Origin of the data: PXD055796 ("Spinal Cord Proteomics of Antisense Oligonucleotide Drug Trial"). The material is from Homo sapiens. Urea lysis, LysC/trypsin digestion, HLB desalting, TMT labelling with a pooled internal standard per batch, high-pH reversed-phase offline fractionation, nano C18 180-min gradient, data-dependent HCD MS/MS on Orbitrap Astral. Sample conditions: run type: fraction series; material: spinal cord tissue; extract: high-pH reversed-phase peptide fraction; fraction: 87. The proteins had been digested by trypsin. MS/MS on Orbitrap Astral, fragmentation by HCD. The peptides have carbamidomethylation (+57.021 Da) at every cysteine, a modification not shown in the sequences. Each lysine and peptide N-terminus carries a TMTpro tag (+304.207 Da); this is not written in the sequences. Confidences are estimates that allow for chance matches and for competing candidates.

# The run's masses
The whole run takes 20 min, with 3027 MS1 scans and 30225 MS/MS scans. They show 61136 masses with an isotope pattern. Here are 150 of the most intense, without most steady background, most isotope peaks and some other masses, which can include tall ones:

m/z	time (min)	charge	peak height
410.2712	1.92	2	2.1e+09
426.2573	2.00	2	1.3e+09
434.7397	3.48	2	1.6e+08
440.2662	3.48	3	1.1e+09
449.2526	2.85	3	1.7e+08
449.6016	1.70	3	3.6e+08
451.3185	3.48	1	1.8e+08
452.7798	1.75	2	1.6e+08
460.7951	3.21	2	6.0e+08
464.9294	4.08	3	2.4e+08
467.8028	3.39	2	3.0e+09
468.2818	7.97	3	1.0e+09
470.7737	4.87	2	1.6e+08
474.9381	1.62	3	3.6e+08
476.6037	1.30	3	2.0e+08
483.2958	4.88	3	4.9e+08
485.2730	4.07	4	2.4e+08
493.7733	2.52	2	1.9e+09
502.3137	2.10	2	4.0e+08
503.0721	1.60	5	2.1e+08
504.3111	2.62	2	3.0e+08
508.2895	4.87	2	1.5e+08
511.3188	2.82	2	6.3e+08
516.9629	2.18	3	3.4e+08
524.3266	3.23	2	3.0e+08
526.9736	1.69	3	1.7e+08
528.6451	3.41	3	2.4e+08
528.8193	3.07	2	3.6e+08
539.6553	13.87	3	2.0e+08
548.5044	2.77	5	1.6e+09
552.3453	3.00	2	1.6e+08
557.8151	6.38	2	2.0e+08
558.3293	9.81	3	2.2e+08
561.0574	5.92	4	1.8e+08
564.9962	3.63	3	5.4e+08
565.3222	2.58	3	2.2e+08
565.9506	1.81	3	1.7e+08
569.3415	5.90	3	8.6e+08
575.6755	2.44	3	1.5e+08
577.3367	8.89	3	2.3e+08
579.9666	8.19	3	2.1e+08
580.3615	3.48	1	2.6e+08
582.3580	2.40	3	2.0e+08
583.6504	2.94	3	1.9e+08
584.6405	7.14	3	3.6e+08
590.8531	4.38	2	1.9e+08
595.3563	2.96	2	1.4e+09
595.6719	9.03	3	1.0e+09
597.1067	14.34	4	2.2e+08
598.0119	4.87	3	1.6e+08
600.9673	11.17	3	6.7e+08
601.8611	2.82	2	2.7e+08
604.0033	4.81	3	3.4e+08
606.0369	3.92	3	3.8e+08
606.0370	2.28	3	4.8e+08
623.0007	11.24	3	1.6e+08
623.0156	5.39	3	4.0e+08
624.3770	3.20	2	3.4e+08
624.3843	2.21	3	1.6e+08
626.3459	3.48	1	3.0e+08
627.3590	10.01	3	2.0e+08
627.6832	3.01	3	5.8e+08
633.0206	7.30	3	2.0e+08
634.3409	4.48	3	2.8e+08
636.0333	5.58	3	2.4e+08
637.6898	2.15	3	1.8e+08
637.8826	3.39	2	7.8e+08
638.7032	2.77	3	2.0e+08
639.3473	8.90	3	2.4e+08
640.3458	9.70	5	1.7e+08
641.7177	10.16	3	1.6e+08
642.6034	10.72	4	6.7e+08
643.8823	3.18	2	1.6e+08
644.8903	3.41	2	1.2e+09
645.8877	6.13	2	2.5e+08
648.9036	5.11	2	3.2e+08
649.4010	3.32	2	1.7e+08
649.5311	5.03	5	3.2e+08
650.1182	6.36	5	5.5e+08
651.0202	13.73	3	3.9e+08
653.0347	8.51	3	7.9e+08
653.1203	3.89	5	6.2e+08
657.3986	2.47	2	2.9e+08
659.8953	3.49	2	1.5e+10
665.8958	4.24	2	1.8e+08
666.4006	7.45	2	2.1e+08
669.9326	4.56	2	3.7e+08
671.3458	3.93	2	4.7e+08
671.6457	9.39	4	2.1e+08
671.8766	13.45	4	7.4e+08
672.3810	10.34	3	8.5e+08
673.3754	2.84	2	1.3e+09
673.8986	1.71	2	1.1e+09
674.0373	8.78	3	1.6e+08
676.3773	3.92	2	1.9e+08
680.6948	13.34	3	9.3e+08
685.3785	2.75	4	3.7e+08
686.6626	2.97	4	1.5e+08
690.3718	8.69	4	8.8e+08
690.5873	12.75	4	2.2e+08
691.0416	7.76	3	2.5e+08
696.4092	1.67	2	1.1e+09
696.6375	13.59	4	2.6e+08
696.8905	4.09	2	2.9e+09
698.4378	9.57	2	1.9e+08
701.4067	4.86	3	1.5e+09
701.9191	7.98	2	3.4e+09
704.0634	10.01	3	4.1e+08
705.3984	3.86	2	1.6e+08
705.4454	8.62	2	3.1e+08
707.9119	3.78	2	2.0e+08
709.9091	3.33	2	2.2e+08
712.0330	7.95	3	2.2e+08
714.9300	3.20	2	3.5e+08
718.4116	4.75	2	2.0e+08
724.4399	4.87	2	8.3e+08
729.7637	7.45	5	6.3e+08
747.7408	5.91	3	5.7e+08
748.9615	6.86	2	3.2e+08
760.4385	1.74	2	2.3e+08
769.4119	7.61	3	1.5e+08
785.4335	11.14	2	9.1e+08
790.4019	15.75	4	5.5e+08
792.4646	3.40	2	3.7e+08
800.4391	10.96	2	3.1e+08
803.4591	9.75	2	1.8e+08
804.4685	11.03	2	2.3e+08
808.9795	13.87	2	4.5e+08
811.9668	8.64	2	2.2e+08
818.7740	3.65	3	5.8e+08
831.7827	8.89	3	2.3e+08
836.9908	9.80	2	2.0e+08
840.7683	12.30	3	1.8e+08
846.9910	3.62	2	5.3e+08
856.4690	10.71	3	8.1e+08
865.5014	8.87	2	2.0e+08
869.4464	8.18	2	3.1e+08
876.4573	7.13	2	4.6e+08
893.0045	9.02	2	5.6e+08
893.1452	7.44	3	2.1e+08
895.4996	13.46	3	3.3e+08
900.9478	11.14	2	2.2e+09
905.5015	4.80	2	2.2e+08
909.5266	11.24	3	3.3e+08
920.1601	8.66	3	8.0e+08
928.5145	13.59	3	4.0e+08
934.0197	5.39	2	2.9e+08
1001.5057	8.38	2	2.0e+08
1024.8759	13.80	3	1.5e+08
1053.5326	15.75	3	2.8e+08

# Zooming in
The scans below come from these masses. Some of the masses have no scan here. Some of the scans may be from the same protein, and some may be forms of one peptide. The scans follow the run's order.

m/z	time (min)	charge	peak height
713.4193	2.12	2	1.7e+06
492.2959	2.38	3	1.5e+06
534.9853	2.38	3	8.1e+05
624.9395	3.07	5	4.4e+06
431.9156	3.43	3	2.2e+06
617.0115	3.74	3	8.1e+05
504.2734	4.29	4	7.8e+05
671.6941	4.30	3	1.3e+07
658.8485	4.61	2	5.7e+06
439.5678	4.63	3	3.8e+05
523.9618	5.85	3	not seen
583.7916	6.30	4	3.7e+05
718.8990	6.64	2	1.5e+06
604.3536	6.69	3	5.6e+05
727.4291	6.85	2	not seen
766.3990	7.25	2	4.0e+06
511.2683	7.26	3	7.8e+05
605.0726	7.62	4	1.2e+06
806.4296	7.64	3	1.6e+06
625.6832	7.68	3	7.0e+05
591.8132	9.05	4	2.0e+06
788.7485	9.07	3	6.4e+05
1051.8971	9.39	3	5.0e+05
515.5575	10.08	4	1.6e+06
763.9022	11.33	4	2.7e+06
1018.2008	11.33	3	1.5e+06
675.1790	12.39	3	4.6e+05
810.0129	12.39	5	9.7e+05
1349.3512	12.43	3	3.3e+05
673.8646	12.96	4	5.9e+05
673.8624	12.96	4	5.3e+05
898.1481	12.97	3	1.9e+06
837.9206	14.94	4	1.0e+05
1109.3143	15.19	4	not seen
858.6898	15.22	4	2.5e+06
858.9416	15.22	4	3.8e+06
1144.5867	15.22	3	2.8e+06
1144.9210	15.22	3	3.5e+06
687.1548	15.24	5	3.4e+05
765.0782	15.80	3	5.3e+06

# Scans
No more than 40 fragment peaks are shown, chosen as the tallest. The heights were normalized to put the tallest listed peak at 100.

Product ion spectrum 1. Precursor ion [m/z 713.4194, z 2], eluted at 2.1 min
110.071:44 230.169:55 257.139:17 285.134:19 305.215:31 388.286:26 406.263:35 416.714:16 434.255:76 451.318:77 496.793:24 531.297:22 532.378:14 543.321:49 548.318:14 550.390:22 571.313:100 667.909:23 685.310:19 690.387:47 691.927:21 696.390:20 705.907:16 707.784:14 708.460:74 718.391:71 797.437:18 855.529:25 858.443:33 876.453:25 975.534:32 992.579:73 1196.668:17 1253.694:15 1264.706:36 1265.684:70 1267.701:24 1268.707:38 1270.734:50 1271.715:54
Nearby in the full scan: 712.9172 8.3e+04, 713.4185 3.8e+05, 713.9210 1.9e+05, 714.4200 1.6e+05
Fragment matches: 571.313 is b2, 451.318 is y1, 434.255 is b1, 708.460 is y4, 992.579 is y6, 718.391 is b3, 543.321 is a2, 690.387 is a3, 110.071 is immonium H, 406.263 is a1, 858.443 is b5-H2O, 975.534 is b6, 305.215 is cleaved tag, 855.529 is y5, 876.453 is b5, 496.793 is y6++, 550.390 is y2, 285.134 is int. HF, 257.139 is int. HF-CO, 532.378 is y2-H2O
Top hit: EHFGTVK 98%

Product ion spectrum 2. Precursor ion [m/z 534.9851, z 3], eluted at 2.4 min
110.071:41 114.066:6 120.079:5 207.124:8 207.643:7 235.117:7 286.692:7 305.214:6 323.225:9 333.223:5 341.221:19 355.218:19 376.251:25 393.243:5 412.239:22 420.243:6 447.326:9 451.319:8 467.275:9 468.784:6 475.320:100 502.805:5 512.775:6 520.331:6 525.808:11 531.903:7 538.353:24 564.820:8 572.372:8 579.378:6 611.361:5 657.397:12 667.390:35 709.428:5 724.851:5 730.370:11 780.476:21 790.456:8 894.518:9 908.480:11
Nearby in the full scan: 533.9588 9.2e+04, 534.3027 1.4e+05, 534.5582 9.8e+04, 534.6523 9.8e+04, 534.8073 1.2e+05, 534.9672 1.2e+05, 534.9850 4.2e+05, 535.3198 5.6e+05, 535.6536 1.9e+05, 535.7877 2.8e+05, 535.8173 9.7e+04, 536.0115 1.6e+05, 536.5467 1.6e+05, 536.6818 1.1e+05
Fragment matches: 475.320 is b2, 110.071 is immonium H, 667.390 is y3, 376.251 is b1, 538.353 is y2, 412.239 is b5++, 780.476 is y4, 355.218 is b4++, 894.518 is y5, 447.326 is a2, 572.372 is b3, 564.820 is y7++, 451.319 is y1, 207.124 is int. PH-CO, 235.117 is int. PH, 305.214 is cleaved tag, 468.784 is b6++, 709.428 is b4
Top hit: AVPHNLESK 99%

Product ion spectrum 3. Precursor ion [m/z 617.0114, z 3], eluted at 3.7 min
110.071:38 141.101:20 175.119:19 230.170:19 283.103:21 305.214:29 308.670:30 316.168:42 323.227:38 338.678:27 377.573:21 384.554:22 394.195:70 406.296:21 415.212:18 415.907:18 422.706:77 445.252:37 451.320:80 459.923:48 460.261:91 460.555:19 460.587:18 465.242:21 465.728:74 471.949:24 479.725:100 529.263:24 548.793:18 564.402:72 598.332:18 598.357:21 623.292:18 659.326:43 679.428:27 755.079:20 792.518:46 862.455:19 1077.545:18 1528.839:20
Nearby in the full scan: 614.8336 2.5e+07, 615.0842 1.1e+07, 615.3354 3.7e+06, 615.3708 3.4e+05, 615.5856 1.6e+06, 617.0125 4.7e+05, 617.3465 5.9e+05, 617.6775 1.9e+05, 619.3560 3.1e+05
Fragment matches: 479.725 is b6++, 451.320 is y1, 422.706 is b5++, 564.402 is y2, 394.195 is b4++, 792.518 is y4, 659.326 is b3, 110.071 is immonium H, 305.214 is cleaved tag, 679.428 is y3, 529.263 is b7++, 465.242 is b1
Top hit: CGHQGNVLDIK 99%

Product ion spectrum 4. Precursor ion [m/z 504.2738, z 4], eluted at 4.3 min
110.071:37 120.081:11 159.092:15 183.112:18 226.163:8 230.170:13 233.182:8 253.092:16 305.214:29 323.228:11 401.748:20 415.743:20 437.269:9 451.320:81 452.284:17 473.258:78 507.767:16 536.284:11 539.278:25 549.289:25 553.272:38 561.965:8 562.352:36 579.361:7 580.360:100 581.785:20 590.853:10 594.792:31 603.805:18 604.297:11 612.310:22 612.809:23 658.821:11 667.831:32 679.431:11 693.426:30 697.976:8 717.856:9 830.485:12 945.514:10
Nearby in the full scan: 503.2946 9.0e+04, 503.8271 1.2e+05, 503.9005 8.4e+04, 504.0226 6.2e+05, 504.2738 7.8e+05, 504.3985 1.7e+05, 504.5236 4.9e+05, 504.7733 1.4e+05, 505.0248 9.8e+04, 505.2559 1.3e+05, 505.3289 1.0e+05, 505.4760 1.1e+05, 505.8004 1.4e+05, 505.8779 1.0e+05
Fragment matches: 580.360 is y2, 451.320 is y1, 473.258 is b5++, 553.272 is b6++, 110.071 is immonium H, 562.352 is y2-H2O, 667.831 is b8++, 594.792 is b7-H2O++, 693.426 is b3, 305.214 is cleaved tag, 415.743 is b4++, 603.805 is b7++, 452.284 is b1, 253.092 is int. HD, 830.485 is b4, 679.431 is y3, 120.081 is immonium F, 658.821 is b8-H2O++, 945.514 is b5, 226.163 is y1++
Top hit: FQLHDCTQVEK picked at isotope +1 99%

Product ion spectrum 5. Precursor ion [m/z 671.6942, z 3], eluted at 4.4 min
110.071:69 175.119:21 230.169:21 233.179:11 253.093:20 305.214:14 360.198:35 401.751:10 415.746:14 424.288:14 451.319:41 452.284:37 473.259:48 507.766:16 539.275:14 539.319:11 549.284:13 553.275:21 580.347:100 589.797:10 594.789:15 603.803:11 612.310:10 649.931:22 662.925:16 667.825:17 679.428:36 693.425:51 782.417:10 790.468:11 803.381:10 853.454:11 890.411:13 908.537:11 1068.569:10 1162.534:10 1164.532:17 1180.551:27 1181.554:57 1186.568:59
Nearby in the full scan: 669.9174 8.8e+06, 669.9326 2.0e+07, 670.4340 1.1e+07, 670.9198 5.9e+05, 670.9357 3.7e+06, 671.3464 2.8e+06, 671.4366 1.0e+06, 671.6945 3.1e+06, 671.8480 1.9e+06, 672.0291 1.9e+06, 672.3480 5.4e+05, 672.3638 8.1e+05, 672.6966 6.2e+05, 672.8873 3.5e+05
Fragment matches: 580.347 is b2, 110.071 is immonium H, 693.425 is b3, 473.259 is b5++, 451.319 is y1, 452.284 is b1, 679.428 is y3, 553.275 is b6++, 253.093 is int. HD, 667.825 is b8++, 594.789 is b7-H2O++, 415.746 is b4++, 305.214 is cleaved tag, 424.288 is a1, 908.537 is y5, 790.468 is y4-NH3, 603.803 is b7++, 1068.569 is y6
Top hit: FQLHDCTQVEK 99%

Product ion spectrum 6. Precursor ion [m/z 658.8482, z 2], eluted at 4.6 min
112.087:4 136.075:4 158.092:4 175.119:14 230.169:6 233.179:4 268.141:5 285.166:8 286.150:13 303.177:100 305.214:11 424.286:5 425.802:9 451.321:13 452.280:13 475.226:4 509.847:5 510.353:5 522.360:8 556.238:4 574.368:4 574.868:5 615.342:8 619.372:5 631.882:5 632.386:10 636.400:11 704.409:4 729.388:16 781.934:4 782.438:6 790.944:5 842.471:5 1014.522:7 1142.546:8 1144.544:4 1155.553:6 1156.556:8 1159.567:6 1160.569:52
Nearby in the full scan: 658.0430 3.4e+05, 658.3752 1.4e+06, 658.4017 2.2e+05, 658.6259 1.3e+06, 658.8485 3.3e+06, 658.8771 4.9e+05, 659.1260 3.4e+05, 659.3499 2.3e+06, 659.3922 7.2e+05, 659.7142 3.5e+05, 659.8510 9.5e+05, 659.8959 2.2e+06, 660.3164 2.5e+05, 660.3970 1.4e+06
Fragment matches: 303.177 is y2, 729.388 is b3, 175.119 is y1, 286.150 is y2-NH3, 452.280 is b1, 305.214 is cleaved tag, 615.342 is b2, 285.166 is y2-H2O, 1014.522 is b6, 842.471 is b4, 424.286 is a1, 112.087 is immonium R-NH3, 158.092 is y1-NH3, 475.226 is y4, 136.075 is immonium Y
Top hit: FYNIGDQR 99%

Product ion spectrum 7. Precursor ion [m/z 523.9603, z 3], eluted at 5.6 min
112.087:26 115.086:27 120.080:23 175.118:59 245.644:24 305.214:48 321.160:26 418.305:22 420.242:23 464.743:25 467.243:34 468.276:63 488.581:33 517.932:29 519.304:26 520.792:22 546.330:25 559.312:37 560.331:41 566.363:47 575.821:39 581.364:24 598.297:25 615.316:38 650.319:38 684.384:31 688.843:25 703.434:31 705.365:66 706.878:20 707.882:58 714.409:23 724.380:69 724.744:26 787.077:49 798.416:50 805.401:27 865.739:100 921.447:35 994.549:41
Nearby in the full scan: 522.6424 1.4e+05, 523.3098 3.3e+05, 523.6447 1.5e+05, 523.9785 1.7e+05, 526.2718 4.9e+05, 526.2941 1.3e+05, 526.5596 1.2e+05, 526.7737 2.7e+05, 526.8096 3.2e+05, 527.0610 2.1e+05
Fragment matches: 175.118 is y1, 798.416 is y6, 305.214 is cleaved tag, 560.331 is b7++, 994.549 is y8, 575.821 is y9++, 559.312 is b2-NH3, 112.087 is immonium R-NH3, 598.297 is y4, 120.080 is immonium F, 420.242 is b1
Top hit: DRPVTVFFER 99%

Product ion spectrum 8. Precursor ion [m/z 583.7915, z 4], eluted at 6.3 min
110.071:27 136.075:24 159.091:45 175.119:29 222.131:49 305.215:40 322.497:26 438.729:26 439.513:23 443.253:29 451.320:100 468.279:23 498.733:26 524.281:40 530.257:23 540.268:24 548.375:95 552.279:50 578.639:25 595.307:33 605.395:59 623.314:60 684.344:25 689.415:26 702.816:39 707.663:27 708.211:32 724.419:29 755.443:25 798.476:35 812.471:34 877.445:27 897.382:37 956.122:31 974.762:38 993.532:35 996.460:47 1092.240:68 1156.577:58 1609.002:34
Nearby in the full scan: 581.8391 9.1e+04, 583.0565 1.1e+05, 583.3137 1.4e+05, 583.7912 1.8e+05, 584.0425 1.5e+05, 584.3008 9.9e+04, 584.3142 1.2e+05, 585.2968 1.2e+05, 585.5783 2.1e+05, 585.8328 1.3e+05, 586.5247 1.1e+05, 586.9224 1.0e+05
Fragment matches: 451.320 is y1, 548.375 is y2, 623.314 is b3, 605.395 is y3, 552.279 is b2, 996.460 is b6, 159.091 is immonium W, 524.281 is a2, 305.215 is cleaved tag, 897.382 is b5, 993.532 is y6, 877.445 is y5-NH3, 438.729 is y5-H2O++
Top hit: CSACNVWRVCEGPK picked at isotope +1 85%; else CSACN(deam)VWRVCEGPK 5%

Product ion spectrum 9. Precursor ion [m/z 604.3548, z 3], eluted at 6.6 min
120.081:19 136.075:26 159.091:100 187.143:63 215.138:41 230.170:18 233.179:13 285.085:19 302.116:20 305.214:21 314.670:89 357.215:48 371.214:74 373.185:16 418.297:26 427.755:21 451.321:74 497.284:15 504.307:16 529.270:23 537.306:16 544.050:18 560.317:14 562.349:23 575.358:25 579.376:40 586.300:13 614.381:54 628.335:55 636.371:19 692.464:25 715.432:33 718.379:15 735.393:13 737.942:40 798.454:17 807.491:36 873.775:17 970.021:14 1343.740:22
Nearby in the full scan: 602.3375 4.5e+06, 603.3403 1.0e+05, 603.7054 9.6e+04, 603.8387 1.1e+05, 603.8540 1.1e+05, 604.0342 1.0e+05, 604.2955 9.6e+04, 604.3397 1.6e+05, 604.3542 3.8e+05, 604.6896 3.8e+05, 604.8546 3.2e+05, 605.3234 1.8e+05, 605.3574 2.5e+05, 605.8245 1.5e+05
Fragment matches: 314.670 is b3++, 451.321 is y1, 371.214 is b4++, 628.335 is b3, 614.381 is y2, 715.432 is y3, 136.075 is immonium Y, 305.214 is cleaved tag, 427.755 is b5++
Top hit: HADILLETYK 99%

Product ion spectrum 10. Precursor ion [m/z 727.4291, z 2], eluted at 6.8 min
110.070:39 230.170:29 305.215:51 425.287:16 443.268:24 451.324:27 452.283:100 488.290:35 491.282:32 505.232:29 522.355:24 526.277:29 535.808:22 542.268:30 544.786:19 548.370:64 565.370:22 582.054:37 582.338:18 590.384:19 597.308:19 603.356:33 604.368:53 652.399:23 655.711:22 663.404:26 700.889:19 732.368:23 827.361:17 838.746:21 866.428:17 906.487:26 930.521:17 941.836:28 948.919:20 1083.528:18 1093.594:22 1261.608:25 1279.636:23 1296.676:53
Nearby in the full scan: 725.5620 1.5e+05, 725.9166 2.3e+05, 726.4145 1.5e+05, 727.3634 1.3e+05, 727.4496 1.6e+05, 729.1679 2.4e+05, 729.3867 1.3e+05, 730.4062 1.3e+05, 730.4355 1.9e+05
Fragment matches: 452.283 is b1, 548.370 is y2, 305.215 is cleaved tag, 451.324 is y1, 906.487 is b5, 663.404 is y3, 565.370 is b2
Top hit: FIPEDPK 99%

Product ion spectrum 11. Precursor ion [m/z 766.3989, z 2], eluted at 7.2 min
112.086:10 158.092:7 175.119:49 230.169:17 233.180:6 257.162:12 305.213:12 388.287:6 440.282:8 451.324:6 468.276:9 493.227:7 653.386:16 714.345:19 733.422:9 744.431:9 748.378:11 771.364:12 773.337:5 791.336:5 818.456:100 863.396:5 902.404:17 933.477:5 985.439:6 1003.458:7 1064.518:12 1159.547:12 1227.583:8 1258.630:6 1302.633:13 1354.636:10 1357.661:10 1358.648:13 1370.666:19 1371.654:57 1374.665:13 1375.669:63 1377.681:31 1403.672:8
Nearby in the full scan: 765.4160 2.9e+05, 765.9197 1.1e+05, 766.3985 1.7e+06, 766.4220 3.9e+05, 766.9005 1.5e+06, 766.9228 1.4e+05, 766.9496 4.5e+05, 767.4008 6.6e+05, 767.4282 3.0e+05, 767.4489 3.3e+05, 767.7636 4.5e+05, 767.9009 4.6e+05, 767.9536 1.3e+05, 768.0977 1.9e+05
Fragment matches: 818.456 is y8, 175.119 is y1, 714.345 is b3, 902.404 is b5, 771.364 is b4, 1159.547 is b8, 305.213 is cleaved tag, 257.162 is y2-NH3, 1064.518 is y10, 1357.661 is b10, 112.086 is immonium R-NH3, 468.276 is b1, 440.282 is a1, 158.092 is y1-NH3, 1003.458 is b6, 1258.630 is b9, 985.439 is b6-H2O, 933.477 is y9
Top hit: YMDGMTVGVVR 99%

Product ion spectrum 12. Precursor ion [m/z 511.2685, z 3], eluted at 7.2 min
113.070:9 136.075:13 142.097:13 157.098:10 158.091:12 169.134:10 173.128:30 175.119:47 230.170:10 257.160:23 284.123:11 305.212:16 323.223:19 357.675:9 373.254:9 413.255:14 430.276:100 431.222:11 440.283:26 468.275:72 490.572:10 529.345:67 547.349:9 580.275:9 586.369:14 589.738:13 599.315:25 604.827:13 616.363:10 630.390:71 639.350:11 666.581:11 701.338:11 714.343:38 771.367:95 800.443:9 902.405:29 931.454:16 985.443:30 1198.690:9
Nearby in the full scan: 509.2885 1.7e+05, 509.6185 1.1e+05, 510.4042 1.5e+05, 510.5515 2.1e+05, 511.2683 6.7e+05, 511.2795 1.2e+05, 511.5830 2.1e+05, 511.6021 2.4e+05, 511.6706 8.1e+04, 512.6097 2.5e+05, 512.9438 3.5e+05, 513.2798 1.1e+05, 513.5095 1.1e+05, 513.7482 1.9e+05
The same neutral mass as scan 11, at another charge and at about the same time. The peaks in common include that scan's b1, b3, b4, b5 and y1.
Fragment matches: 430.276 is y4, 771.367 is b4, 468.275 is b1, 630.390 is y6, 529.345 is y5, 175.119 is y1, 714.343 is b3, 985.443 is b6-H2O, 902.405 is b5, 440.283 is a1, 599.315 is b2, 257.160 is y2-NH3, 305.212 is cleaved tag, 136.075 is immonium Y, 158.091 is y1-NH3, 157.098 is int. VG, 373.254 is y3, 800.443 is y8-H2O
Top hit: YMDGMTVGVVR 99%

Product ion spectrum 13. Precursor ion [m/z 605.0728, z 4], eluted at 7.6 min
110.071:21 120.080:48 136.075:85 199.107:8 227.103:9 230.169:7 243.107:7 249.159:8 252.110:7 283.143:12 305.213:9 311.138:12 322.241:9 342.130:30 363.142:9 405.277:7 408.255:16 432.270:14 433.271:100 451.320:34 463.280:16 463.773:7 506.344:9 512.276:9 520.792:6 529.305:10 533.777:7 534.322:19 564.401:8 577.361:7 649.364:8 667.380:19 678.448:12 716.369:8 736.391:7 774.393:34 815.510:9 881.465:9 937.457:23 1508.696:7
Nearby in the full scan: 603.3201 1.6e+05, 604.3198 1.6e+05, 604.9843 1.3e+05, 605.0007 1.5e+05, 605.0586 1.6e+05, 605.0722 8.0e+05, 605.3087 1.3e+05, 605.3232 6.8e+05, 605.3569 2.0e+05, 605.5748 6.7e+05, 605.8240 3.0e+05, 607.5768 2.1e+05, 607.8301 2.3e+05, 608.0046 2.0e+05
Fragment matches: 433.271 is b1, 136.075 is immonium Y, 120.080 is immonium F, 451.320 is y1, 774.393 is b4, 342.130 is int. PED, 937.457 is b5, 110.071 is immonium H, 667.380 is y8++, 408.255 is y4++, 283.143 is int. YF-CO, 678.448 is y3, 311.138 is int. YF, 529.305 is y6++, 305.213 is cleaved tag, 815.510 is y4, 227.103 is int. PE, 564.401 is y2, 199.107 is int. PE-CO, 463.773 is y5-NH3++, 252.110 is int. HN, 405.277 is a1, 243.107 is int. NQ, 520.792 is y6-NH3++
Top hit: QPEDYFYLNQHNLK 99%

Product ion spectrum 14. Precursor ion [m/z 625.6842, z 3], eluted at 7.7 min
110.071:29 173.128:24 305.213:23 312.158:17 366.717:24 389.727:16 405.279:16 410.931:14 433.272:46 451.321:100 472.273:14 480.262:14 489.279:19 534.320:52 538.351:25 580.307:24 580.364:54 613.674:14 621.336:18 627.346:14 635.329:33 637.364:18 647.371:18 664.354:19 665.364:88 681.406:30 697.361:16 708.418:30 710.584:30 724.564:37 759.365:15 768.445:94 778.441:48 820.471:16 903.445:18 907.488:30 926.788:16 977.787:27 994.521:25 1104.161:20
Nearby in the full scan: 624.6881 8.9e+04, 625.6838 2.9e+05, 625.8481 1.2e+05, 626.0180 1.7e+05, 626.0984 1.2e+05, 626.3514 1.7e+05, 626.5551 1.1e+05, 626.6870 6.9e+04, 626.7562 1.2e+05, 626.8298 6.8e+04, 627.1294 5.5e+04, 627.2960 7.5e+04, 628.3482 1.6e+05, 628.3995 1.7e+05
Fragment matches: 451.321 is y1, 768.445 is y4, 665.364 is b3, 580.364 is y2, 534.320 is b2, 778.441 is b4, 433.272 is b1, 907.488 is b5, 681.406 is y3, 994.521 is b6, 305.213 is cleaved tag, 637.364 is a3, 405.279 is a1
Top hit: QTMLESLSTEK 99%

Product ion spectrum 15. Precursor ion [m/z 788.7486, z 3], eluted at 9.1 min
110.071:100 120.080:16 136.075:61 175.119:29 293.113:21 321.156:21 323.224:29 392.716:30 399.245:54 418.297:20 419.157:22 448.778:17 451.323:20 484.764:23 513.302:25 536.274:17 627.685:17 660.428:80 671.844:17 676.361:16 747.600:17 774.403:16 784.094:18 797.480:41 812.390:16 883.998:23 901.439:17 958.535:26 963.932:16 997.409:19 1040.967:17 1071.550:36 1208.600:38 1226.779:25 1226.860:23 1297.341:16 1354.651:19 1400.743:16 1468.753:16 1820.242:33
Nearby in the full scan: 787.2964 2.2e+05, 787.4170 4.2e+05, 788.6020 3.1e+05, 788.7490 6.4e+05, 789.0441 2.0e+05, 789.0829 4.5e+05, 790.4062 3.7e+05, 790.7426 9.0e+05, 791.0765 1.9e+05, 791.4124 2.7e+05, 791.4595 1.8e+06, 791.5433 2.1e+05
Fragment matches: 110.071 is immonium H, 660.428 is b3, 136.075 is immonium Y, 399.245 is b4++, 797.480 is b4, 1208.600 is y10, 1071.550 is y9, 175.119 is y1, 513.302 is b6++, 321.156 is y2-NH3, 418.297 is b1, 536.274 is y9++, 901.439 is y7, 448.778 is b5++
Top hit: LLEHVEMHGLYTEGLYR 99%

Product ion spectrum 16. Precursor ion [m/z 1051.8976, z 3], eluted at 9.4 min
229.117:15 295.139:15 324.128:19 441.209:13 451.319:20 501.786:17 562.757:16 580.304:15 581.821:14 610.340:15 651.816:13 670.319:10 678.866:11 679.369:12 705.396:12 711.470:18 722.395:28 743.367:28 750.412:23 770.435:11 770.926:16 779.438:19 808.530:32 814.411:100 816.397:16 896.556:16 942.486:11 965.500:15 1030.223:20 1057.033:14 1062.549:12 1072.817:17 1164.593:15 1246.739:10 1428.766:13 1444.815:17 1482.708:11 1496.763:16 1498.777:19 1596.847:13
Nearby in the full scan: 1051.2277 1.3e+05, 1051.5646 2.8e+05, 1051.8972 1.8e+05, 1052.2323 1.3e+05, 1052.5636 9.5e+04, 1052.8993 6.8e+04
Fragment matches: 814.411 is b4, 808.530 is y4, 743.367 is b3, 722.395 is y10++, 750.412 is b4-CH4SO, 451.319 is y1, 324.128 is int. GHE, 711.470 is y3, 580.304 is b2, 441.209 is int. PNTQ, 1062.549 is b7-CH4SO, 679.369 is b3-CH4SO, 1482.708 is b10, 770.435 is y11-NH3++
Top hit: M(ox)QYAPNTQVEILPQGHESPIFK picked at isotope +2 90%

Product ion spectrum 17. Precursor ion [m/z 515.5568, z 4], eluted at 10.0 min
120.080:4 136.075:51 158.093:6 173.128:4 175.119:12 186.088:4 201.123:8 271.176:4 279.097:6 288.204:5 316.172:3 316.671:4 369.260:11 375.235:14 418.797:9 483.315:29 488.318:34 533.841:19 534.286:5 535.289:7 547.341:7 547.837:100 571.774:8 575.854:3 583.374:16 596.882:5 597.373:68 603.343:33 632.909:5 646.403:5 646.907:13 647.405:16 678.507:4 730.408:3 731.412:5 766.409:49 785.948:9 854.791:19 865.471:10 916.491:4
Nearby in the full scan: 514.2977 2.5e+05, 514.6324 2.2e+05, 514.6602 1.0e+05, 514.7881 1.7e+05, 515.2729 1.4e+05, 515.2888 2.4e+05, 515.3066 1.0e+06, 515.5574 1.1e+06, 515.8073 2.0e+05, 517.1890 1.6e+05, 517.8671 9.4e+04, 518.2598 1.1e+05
Fragment matches: 547.837 is b4++, 597.373 is b5++, 136.075 is immonium Y, 766.409 is y6, 488.318 is y4, 603.343 is y5, 483.315 is b3++, 647.405 is b6++ M+1, 375.235 is y3, 646.907 is b6++, 175.119 is y1, 369.260 is b1++, 865.471 is y7, 785.948 is b8++, 418.797 is b2++, 201.123 is int. LS, 279.097 is int. YD, 158.093 is y1-NH3, 288.204 is y2, 271.176 is y2-NH3, 173.128 is int. LS-CO
Top hit: KVEEVVYDLSIR picked at isotope +1 99%

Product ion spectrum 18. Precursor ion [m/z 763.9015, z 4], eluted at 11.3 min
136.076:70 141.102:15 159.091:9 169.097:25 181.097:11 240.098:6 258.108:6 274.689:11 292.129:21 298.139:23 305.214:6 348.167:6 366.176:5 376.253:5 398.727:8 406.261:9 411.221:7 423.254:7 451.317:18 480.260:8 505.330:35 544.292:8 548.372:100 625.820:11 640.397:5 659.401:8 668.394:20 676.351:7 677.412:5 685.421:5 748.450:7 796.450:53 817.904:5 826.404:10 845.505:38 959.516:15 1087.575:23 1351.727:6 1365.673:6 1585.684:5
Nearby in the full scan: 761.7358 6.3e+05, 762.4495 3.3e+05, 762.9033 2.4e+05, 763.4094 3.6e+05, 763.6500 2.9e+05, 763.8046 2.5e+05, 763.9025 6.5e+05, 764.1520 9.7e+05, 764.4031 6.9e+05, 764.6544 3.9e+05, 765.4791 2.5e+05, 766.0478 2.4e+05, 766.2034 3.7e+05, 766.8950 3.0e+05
Fragment matches: 548.372 is y2, 136.076 is immonium Y, 796.450 is b4, 845.505 is y5, 505.330 is b2, 169.097 is int. PA, 298.139 is int. PAE, 1087.575 is b6, 292.129 is int. YQ, 668.394 is b3, 451.317 is y1, 141.102 is int. PA-CO, 959.516 is b5, 274.689 is y2++, 159.091 is immonium W, 406.261 is b1, 659.401 is y3-H2O, 411.221 is int. LPAE, 423.254 is y5++, 748.450 is y4, 258.108 is int. EQ, 305.214 is cleaved tag, 240.098 is int. EQ-H2O, 677.412 is y3, 640.397 is a3
Top hit: TVYQYQYTNWSVEQLPAEPK 99%

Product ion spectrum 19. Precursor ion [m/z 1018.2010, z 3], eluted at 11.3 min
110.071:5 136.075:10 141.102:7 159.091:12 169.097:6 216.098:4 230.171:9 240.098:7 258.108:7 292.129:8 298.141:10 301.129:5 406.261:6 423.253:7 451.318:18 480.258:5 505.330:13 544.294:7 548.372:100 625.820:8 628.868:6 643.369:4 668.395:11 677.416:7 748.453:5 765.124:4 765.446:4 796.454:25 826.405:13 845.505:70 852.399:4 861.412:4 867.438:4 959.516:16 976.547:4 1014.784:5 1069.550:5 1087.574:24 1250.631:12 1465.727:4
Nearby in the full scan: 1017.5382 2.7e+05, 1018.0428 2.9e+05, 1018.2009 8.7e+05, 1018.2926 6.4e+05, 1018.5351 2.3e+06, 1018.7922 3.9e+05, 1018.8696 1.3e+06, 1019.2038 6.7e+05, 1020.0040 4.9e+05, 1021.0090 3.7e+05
The same neutral mass as scan 18, in a different charge state and at about the same time. The peaks in common include that scan's b5, b6, y1, y2, y3, y4, y5 and y5++.
Fragment matches: 548.372 is y2, 845.505 is y5, 796.454 is b4, 1087.574 is b6, 451.318 is y1, 959.516 is b5, 505.330 is b2, 159.091 is immonium W, 1250.631 is b7, 668.395 is b3, 136.075 is immonium Y, 298.141 is int. PAE, 292.129 is int. YQ, 141.102 is int. PA-CO, 677.416 is y3, 423.253 is y5++, 240.098 is int. EQ-H2O, 258.108 is int. EQ, 169.097 is int. PA, 406.261 is b1, 748.453 is y4, 301.129 is int. NW, 1465.727 is b9, 216.098 is int. TN
Top hit: TVYQYQYTNWSVEQLPAEPK 99%

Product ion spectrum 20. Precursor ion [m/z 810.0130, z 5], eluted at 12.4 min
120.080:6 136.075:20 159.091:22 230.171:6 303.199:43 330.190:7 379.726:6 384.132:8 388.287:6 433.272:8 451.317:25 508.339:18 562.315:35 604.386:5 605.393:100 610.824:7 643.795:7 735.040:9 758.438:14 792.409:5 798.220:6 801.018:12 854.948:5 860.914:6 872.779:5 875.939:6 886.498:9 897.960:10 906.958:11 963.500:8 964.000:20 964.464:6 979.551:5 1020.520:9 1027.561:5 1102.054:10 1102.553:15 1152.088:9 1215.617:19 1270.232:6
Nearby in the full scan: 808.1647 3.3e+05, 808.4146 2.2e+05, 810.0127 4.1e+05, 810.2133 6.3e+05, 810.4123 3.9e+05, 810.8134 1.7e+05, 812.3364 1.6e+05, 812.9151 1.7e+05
Fragment matches: 605.393 is y3, 303.199 is y3++, 562.315 is b2, 451.317 is y1, 159.091 is immonium W, 136.075 is immonium Y, 964.000 is b15++ M+1, 1215.617 is b19++, 508.339 is y2, 1102.553 is b17++ M+1, 758.438 is b4, 906.958 is b14++, 897.960 is b14-H2O++, 1102.054 is b17++, 886.498 is b5, 1020.520 is b16++, 433.272 is b1, 963.500 is b15++, 120.080 is immonium F, 792.409 is b12++
Top hit: QEPVQFGEIGGHTQINYVQWYECGTTIPGK picked at isotope +1 90%

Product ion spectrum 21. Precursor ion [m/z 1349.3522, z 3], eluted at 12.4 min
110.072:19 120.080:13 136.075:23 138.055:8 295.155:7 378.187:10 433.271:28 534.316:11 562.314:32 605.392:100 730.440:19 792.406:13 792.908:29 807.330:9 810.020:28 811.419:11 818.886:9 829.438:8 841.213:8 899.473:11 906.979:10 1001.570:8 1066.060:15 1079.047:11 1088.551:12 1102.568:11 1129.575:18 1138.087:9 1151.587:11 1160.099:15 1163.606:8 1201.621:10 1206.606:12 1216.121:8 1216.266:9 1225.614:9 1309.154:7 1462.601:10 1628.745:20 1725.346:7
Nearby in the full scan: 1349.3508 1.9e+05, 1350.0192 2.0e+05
Fragment matches: 605.392 is y3, 562.314 is b2, 792.908 is b12++ M+1, 433.271 is b1, 136.075 is immonium Y, 110.072 is immonium H, 792.406 is b12++, 120.080 is immonium F, 1206.606 is b19-H2O++, 1151.587 is b18++, 534.316 is a2, 1201.621 is b8-H2O
Top hit: QEPVQFGEIGGHTQINYVQWYECGTTIPGK picked at isotope +1 60%

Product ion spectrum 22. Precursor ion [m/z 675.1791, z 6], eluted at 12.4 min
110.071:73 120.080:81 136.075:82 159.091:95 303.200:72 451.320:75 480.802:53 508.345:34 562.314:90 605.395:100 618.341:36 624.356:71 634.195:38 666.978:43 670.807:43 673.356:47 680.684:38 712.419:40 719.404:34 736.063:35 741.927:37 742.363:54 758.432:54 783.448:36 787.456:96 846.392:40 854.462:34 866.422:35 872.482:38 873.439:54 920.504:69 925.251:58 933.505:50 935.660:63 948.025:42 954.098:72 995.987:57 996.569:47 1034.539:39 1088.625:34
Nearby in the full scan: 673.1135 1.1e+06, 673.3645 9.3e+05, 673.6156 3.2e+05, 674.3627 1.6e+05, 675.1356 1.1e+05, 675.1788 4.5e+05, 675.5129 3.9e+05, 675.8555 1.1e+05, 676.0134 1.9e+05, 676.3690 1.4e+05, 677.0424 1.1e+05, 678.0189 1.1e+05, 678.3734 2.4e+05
Fragment matches: 605.395 is y3, 159.091 is immonium W, 562.314 is b2, 136.075 is immonium Y, 120.080 is immonium F, 451.320 is y1, 110.071 is immonium H, 303.200 is y3++, 758.432 is b4, 508.345 is y2
Top hit: QEPVQFGEIGGHTQINYVQWYECGTTIPGK picked at isotope +1 60%

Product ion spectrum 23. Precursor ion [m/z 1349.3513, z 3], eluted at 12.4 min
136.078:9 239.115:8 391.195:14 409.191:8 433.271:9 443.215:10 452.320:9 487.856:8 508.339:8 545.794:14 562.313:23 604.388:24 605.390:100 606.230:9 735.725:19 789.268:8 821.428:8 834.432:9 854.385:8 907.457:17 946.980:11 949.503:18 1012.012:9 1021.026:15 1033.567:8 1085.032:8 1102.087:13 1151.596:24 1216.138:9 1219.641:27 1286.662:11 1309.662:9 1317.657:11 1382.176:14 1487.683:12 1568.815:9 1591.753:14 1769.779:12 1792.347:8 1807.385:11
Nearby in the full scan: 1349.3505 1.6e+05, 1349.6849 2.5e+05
Fragment matches: 605.390 is y3, 1219.641 is b8, 1151.596 is b18++, 562.313 is b2, 391.195 is int. INY, 1012.012 is b16-NH3++, 433.271 is b1, 136.078 is immonium Y, 834.432 is b13-NH3++, 508.339 is y2, 1033.567 is b6
Top hit: QEPVQFGEIGGHTQINYVQWYECGTTIPGK picked at isotope +1 55%

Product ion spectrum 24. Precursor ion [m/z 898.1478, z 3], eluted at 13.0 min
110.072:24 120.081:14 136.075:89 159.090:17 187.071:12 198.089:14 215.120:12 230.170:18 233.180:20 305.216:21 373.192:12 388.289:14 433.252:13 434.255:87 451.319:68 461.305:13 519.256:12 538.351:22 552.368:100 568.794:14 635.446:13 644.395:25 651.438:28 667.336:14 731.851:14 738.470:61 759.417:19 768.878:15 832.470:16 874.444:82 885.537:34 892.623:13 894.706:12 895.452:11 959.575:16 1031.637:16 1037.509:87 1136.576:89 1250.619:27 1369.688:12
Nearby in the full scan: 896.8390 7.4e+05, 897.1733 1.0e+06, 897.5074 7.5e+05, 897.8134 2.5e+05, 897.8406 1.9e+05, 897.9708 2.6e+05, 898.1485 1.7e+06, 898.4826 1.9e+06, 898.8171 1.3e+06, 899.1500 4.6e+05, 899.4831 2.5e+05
Fragment matches: 552.368 is y2, 136.075 is immonium Y, 1136.576 is b7, 434.255 is b1, 1037.509 is b6, 874.444 is b5, 451.319 is y1, 738.470 is y4, 885.537 is y5, 651.438 is y3, 1250.619 is b8, 644.395 is b3, 305.216 is cleaved tag, 759.417 is b4, 120.081 is immonium F
Top hit: EPLDDYVNTQGASLFSVTK 99%

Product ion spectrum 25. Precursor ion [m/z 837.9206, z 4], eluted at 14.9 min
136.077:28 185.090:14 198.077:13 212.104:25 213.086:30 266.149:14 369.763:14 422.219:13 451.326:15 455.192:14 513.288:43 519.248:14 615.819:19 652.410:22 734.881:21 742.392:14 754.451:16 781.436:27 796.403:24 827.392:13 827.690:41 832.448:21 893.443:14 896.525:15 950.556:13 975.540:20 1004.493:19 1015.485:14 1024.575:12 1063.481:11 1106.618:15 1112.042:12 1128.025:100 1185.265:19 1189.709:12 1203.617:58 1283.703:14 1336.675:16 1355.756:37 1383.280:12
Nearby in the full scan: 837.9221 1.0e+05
Fragment matches: 1203.617 is y11, 136.077 is immonium Y, 781.436 is b4, 1106.618 is b7-H2O, 519.248 is y5, 893.443 is y8
Top hit: FSIEIETYYLPDGGQQPNVFNLSGAER 60%

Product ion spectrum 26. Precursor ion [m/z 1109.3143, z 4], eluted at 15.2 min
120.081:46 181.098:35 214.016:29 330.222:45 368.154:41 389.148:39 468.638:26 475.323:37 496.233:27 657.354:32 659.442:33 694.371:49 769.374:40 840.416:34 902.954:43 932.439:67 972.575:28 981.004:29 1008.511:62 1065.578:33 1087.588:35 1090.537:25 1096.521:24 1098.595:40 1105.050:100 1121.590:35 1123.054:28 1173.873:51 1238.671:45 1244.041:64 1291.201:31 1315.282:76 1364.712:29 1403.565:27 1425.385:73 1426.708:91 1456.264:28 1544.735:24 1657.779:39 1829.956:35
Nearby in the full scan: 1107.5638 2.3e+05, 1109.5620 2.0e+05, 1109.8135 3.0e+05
Fragment matches: 1105.050 is p-NH3++++, 1008.511 is b15++, 902.954 is y13++, 769.374 is y17+++, 389.148 is int. LCD, 1829.956 is b27++, 1121.590 is b17++, 1544.735 is y24-NH3++
Top hit: IMRPTDVPDQGLLCDLLWSDPDKDVLGWGENDR 60%

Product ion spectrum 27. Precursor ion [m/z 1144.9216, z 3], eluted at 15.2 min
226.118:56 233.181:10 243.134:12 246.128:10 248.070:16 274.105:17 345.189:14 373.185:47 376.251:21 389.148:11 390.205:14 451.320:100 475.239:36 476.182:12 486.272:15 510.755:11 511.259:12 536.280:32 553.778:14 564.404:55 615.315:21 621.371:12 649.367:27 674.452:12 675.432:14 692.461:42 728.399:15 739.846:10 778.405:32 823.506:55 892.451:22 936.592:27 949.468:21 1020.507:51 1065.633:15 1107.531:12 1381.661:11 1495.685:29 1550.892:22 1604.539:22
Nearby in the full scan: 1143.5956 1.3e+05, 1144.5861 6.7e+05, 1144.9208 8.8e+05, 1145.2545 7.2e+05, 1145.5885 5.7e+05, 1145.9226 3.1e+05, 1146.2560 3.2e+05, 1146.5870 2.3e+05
Fragment matches: 451.320 is y1, 226.118 is int. PQ, 564.404 is y2, 823.506 is y4, 1020.507 is b7, 373.185 is int. PQF, 692.461 is y3, 536.280 is b2, 778.405 is b4, 1495.685 is b11, 936.592 is y5, 649.367 is b3, 892.451 is b5, 1550.892 is y10, 949.468 is b6, 376.251 is b1, 615.315 is int. PQFLE, 274.105 is int. SGE, 248.070 is int. SC, 486.272 is int. PQFL, 1065.633 is y6, 728.399 is int. PQFLEL, 675.432 is y3-NH3, 390.205 is int. FLE, 243.134 is int. IE, 476.182 is int. SCID, 621.371 is a3, 1107.531 is b8, 674.452 is y3-H2O, 389.148 is int. CID
Top hit: ACIENGASCIDISGEPQFLELMQLK picked at isotope +1 99%

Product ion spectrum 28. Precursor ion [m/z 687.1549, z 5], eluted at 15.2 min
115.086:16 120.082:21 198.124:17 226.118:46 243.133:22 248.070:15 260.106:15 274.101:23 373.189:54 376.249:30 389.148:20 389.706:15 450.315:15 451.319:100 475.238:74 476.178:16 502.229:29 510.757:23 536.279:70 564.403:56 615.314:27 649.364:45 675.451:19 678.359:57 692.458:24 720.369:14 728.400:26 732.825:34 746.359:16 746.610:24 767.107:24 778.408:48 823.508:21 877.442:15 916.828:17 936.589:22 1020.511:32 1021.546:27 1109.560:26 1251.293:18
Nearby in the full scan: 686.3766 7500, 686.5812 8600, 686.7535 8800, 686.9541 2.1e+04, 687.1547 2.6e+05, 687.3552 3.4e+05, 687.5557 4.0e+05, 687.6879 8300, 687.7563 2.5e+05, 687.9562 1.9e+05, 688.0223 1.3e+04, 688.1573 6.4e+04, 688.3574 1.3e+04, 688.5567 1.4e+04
Fragment matches: 451.319 is y1, 536.279 is b2, 564.403 is y2, 373.189 is int. PQF, 778.408 is b4, 649.364 is b3, 1020.511 is b7, 376.249 is b1, 502.229 is int. CIDI, 615.314 is int. PQFLE, 728.400 is int. PQFLEL, 692.458 is y3, 274.101 is int. SGE, 936.589 is y5, 823.508 is y4, 120.082 is immonium F, 389.148 is int. CID, 476.178 is int. SCID
Top hit: ACIENGASCIDISGEPQFLELMQLK 90%

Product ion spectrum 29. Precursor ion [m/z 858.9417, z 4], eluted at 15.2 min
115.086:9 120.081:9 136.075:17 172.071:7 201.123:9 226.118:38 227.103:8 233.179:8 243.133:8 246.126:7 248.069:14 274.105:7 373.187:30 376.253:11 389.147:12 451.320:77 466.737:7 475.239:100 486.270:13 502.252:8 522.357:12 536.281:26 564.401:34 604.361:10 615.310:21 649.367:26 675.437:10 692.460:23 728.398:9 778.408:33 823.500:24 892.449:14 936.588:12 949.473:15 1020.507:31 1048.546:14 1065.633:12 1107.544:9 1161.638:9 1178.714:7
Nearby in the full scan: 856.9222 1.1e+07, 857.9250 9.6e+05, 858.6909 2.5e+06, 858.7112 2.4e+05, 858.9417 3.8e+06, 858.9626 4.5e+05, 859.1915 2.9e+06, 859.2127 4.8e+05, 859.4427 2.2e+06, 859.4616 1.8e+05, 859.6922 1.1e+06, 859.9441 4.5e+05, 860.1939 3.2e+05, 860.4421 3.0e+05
Fragment matches: 451.320 is y1, 226.118 is int. PQ, 564.401 is y2, 778.408 is b4, 1020.507 is b7, 373.187 is int. PQF, 649.367 is b3, 536.281 is b2, 823.500 is y4, 692.460 is y3, 615.310 is int. PQFLE, 949.473 is b6, 248.069 is int. SC, 892.449 is b5, 486.270 is int. PQFL, 936.588 is y5, 389.147 is int. CID, 1065.633 is y6, 376.253 is b1, 675.437 is y3-NH3, 201.123 is int. IS, 1107.544 is b8, 728.398 is int. PQFLEL, 120.081 is immonium F, 243.133 is int. IE, 227.103 is int. EP, 172.071 is int. NG, 1178.714 is y7, 274.105 is int. SGE
Top hit: ACIENGASCIDISGEPQFLELMQLK picked at isotope +1 99%

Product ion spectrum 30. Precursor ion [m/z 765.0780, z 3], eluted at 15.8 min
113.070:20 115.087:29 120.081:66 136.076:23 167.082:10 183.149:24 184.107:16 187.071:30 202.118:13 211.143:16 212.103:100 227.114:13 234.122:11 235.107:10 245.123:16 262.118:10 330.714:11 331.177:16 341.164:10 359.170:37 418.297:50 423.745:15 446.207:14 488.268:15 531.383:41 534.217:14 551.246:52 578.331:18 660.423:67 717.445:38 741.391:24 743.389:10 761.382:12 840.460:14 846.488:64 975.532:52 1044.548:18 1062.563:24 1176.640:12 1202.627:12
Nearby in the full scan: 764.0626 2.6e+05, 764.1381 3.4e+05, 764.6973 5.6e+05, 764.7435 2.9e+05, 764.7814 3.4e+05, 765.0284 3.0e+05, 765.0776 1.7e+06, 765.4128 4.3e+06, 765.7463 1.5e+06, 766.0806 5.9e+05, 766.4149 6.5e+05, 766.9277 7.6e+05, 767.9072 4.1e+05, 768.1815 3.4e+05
Fragment matches: 418.297 is b1, 245.123 is y2-NH3
Top hit: LRCLGWGPGRGELSWSR picked at isotope +2 25%; else LLENEDTAGEALTLDINR picked at isotope +2 20%

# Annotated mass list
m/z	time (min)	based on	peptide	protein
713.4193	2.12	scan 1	EHFGTVK	TSN
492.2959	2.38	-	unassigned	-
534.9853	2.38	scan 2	AVPHNLESK	CSDE1
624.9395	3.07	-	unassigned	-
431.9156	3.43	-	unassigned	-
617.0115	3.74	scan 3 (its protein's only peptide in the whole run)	CGHQGNVLDIK	CORO2B (rests on one peptide)
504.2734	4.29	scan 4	FQLHDCTQVEK picked at isotope +1	PTPRC
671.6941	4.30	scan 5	FQLHDCTQVEK	PTPRC
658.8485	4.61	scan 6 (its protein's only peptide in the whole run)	FYNIGDQR	ABI3BP (rests on one peptide)
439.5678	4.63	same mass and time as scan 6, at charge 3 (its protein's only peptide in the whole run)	FYNIGDQR	ABI3BP (rests on one peptide)
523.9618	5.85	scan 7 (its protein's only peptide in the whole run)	DRPVTVFFER	MYO9A (rests on one peptide)
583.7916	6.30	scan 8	CSACNVWRVCEGPK picked at isotope +1	CSDE1
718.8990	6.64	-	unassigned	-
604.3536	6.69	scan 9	HADILLETYK	PTPRC
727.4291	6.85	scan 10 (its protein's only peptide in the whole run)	FIPEDPK	ADGRE5 (rests on one peptide)
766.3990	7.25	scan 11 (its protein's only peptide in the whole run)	YMDGMTVGVVR	FBLN1 (rests on one peptide)
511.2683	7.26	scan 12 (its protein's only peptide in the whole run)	YMDGMTVGVVR	FBLN1 (rests on one peptide)
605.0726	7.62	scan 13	QPEDYFYLNQHNLK	MYO9B
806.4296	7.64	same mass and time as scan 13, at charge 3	QPEDYFYLNQHNLK	MYO9B
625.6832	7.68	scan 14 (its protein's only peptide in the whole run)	QTMLESLSTEK	GOLGA5 (rests on one peptide)
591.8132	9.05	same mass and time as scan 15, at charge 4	LLEHVEMHGLYTEGLYR	MYO9B
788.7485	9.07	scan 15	LLEHVEMHGLYTEGLYR	MYO9B
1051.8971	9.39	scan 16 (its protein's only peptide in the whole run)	M(ox)QYAPNTQVEILPQGHESPIFK picked at isotope +2	CAPG (rests on one peptide)
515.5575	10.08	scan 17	KVEEVVYDLSIR picked at isotope +1	TSN
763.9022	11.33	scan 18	TVYQYQYTNWSVEQLPAEPK	PTPRC
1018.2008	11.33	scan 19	TVYQYQYTNWSVEQLPAEPK	PTPRC
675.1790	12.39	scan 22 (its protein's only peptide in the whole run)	QEPVQFGEIGGHTQINYVQWYECGTTIPGK picked at isotope +1 (uncertain)	ABI3BP, if the peptide is right (rests on one peptide)
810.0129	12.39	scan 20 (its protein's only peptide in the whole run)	QEPVQFGEIGGHTQINYVQWYECGTTIPGK picked at isotope +1	ABI3BP (rests on one peptide)
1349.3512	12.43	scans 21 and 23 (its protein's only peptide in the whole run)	QEPVQFGEIGGHTQINYVQWYECGTTIPGK picked at isotope +1 (uncertain)	ABI3BP, if the peptide is right (rests on one peptide)
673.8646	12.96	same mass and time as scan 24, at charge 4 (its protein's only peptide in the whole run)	EPLDDYVNTQGASLFSVTK	PLG (rests on one peptide)
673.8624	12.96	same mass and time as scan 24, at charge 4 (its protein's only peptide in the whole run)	EPLDDYVNTQGASLFSVTK	PLG (rests on one peptide)
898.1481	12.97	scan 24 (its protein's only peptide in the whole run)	EPLDDYVNTQGASLFSVTK	PLG (rests on one peptide)
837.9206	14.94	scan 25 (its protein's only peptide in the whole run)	FSIEIETYYLPDGGQQPNVFNLSGAER (uncertain)	PITPNM1, if the peptide is right (rests on one peptide)
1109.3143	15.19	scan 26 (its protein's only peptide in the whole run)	IMRPTDVPDQGLLCDLLWSDPDKDVLGWGENDR (uncertain)	PPP1CC, if the peptide is right (rests on one peptide)
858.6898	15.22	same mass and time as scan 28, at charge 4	ACIENGASCIDISGEPQFLELMQLK	SCCPDH
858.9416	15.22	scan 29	ACIENGASCIDISGEPQFLELMQLK picked at isotope +1	SCCPDH
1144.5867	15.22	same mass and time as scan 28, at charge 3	ACIENGASCIDISGEPQFLELMQLK	SCCPDH
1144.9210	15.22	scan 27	ACIENGASCIDISGEPQFLELMQLK picked at isotope +1	SCCPDH
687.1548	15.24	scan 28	ACIENGASCIDISGEPQFLELMQLK	SCCPDH
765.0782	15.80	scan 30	LRCLGWGPGRGELSWSR picked at isotope +2 (only a guess)	-

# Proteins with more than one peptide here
- Scans 1 and 17: 2 peptides of Translin (TSN, Q15631). These scans cover residues 63-69 and 204-215 of its 228 residues.
- Scans 2 and 8: 2 peptides of Cold shock domain-containing protein E1 (CSDE1, O75534). These scans cover residues 107-115 and 730-743 of its 798 residues.
- Scans 4, 5, 9, 18 and 19: 3 peptides of Receptor-type tyrosine-protein phosphatase C (PTPRC, P08575). These scans cover residues 306-316, 634-643 and 1116-1135 of its 1306 residues.
- Scans 6 and 20: 2 peptides of Target of Nesh-SH3 (ABI3BP, Q7Z7G0). These scans cover residues 992-999 and 1038-1067 of its 1068 residues. Scans 21, 22 and 23 may belong here too.
- Scans 13 and 15: 2 peptides of Unconventional myosin-IXb (MYO9B, Q13459). These scans cover residues 357-370 and 1719-1735 of its 2157 residues.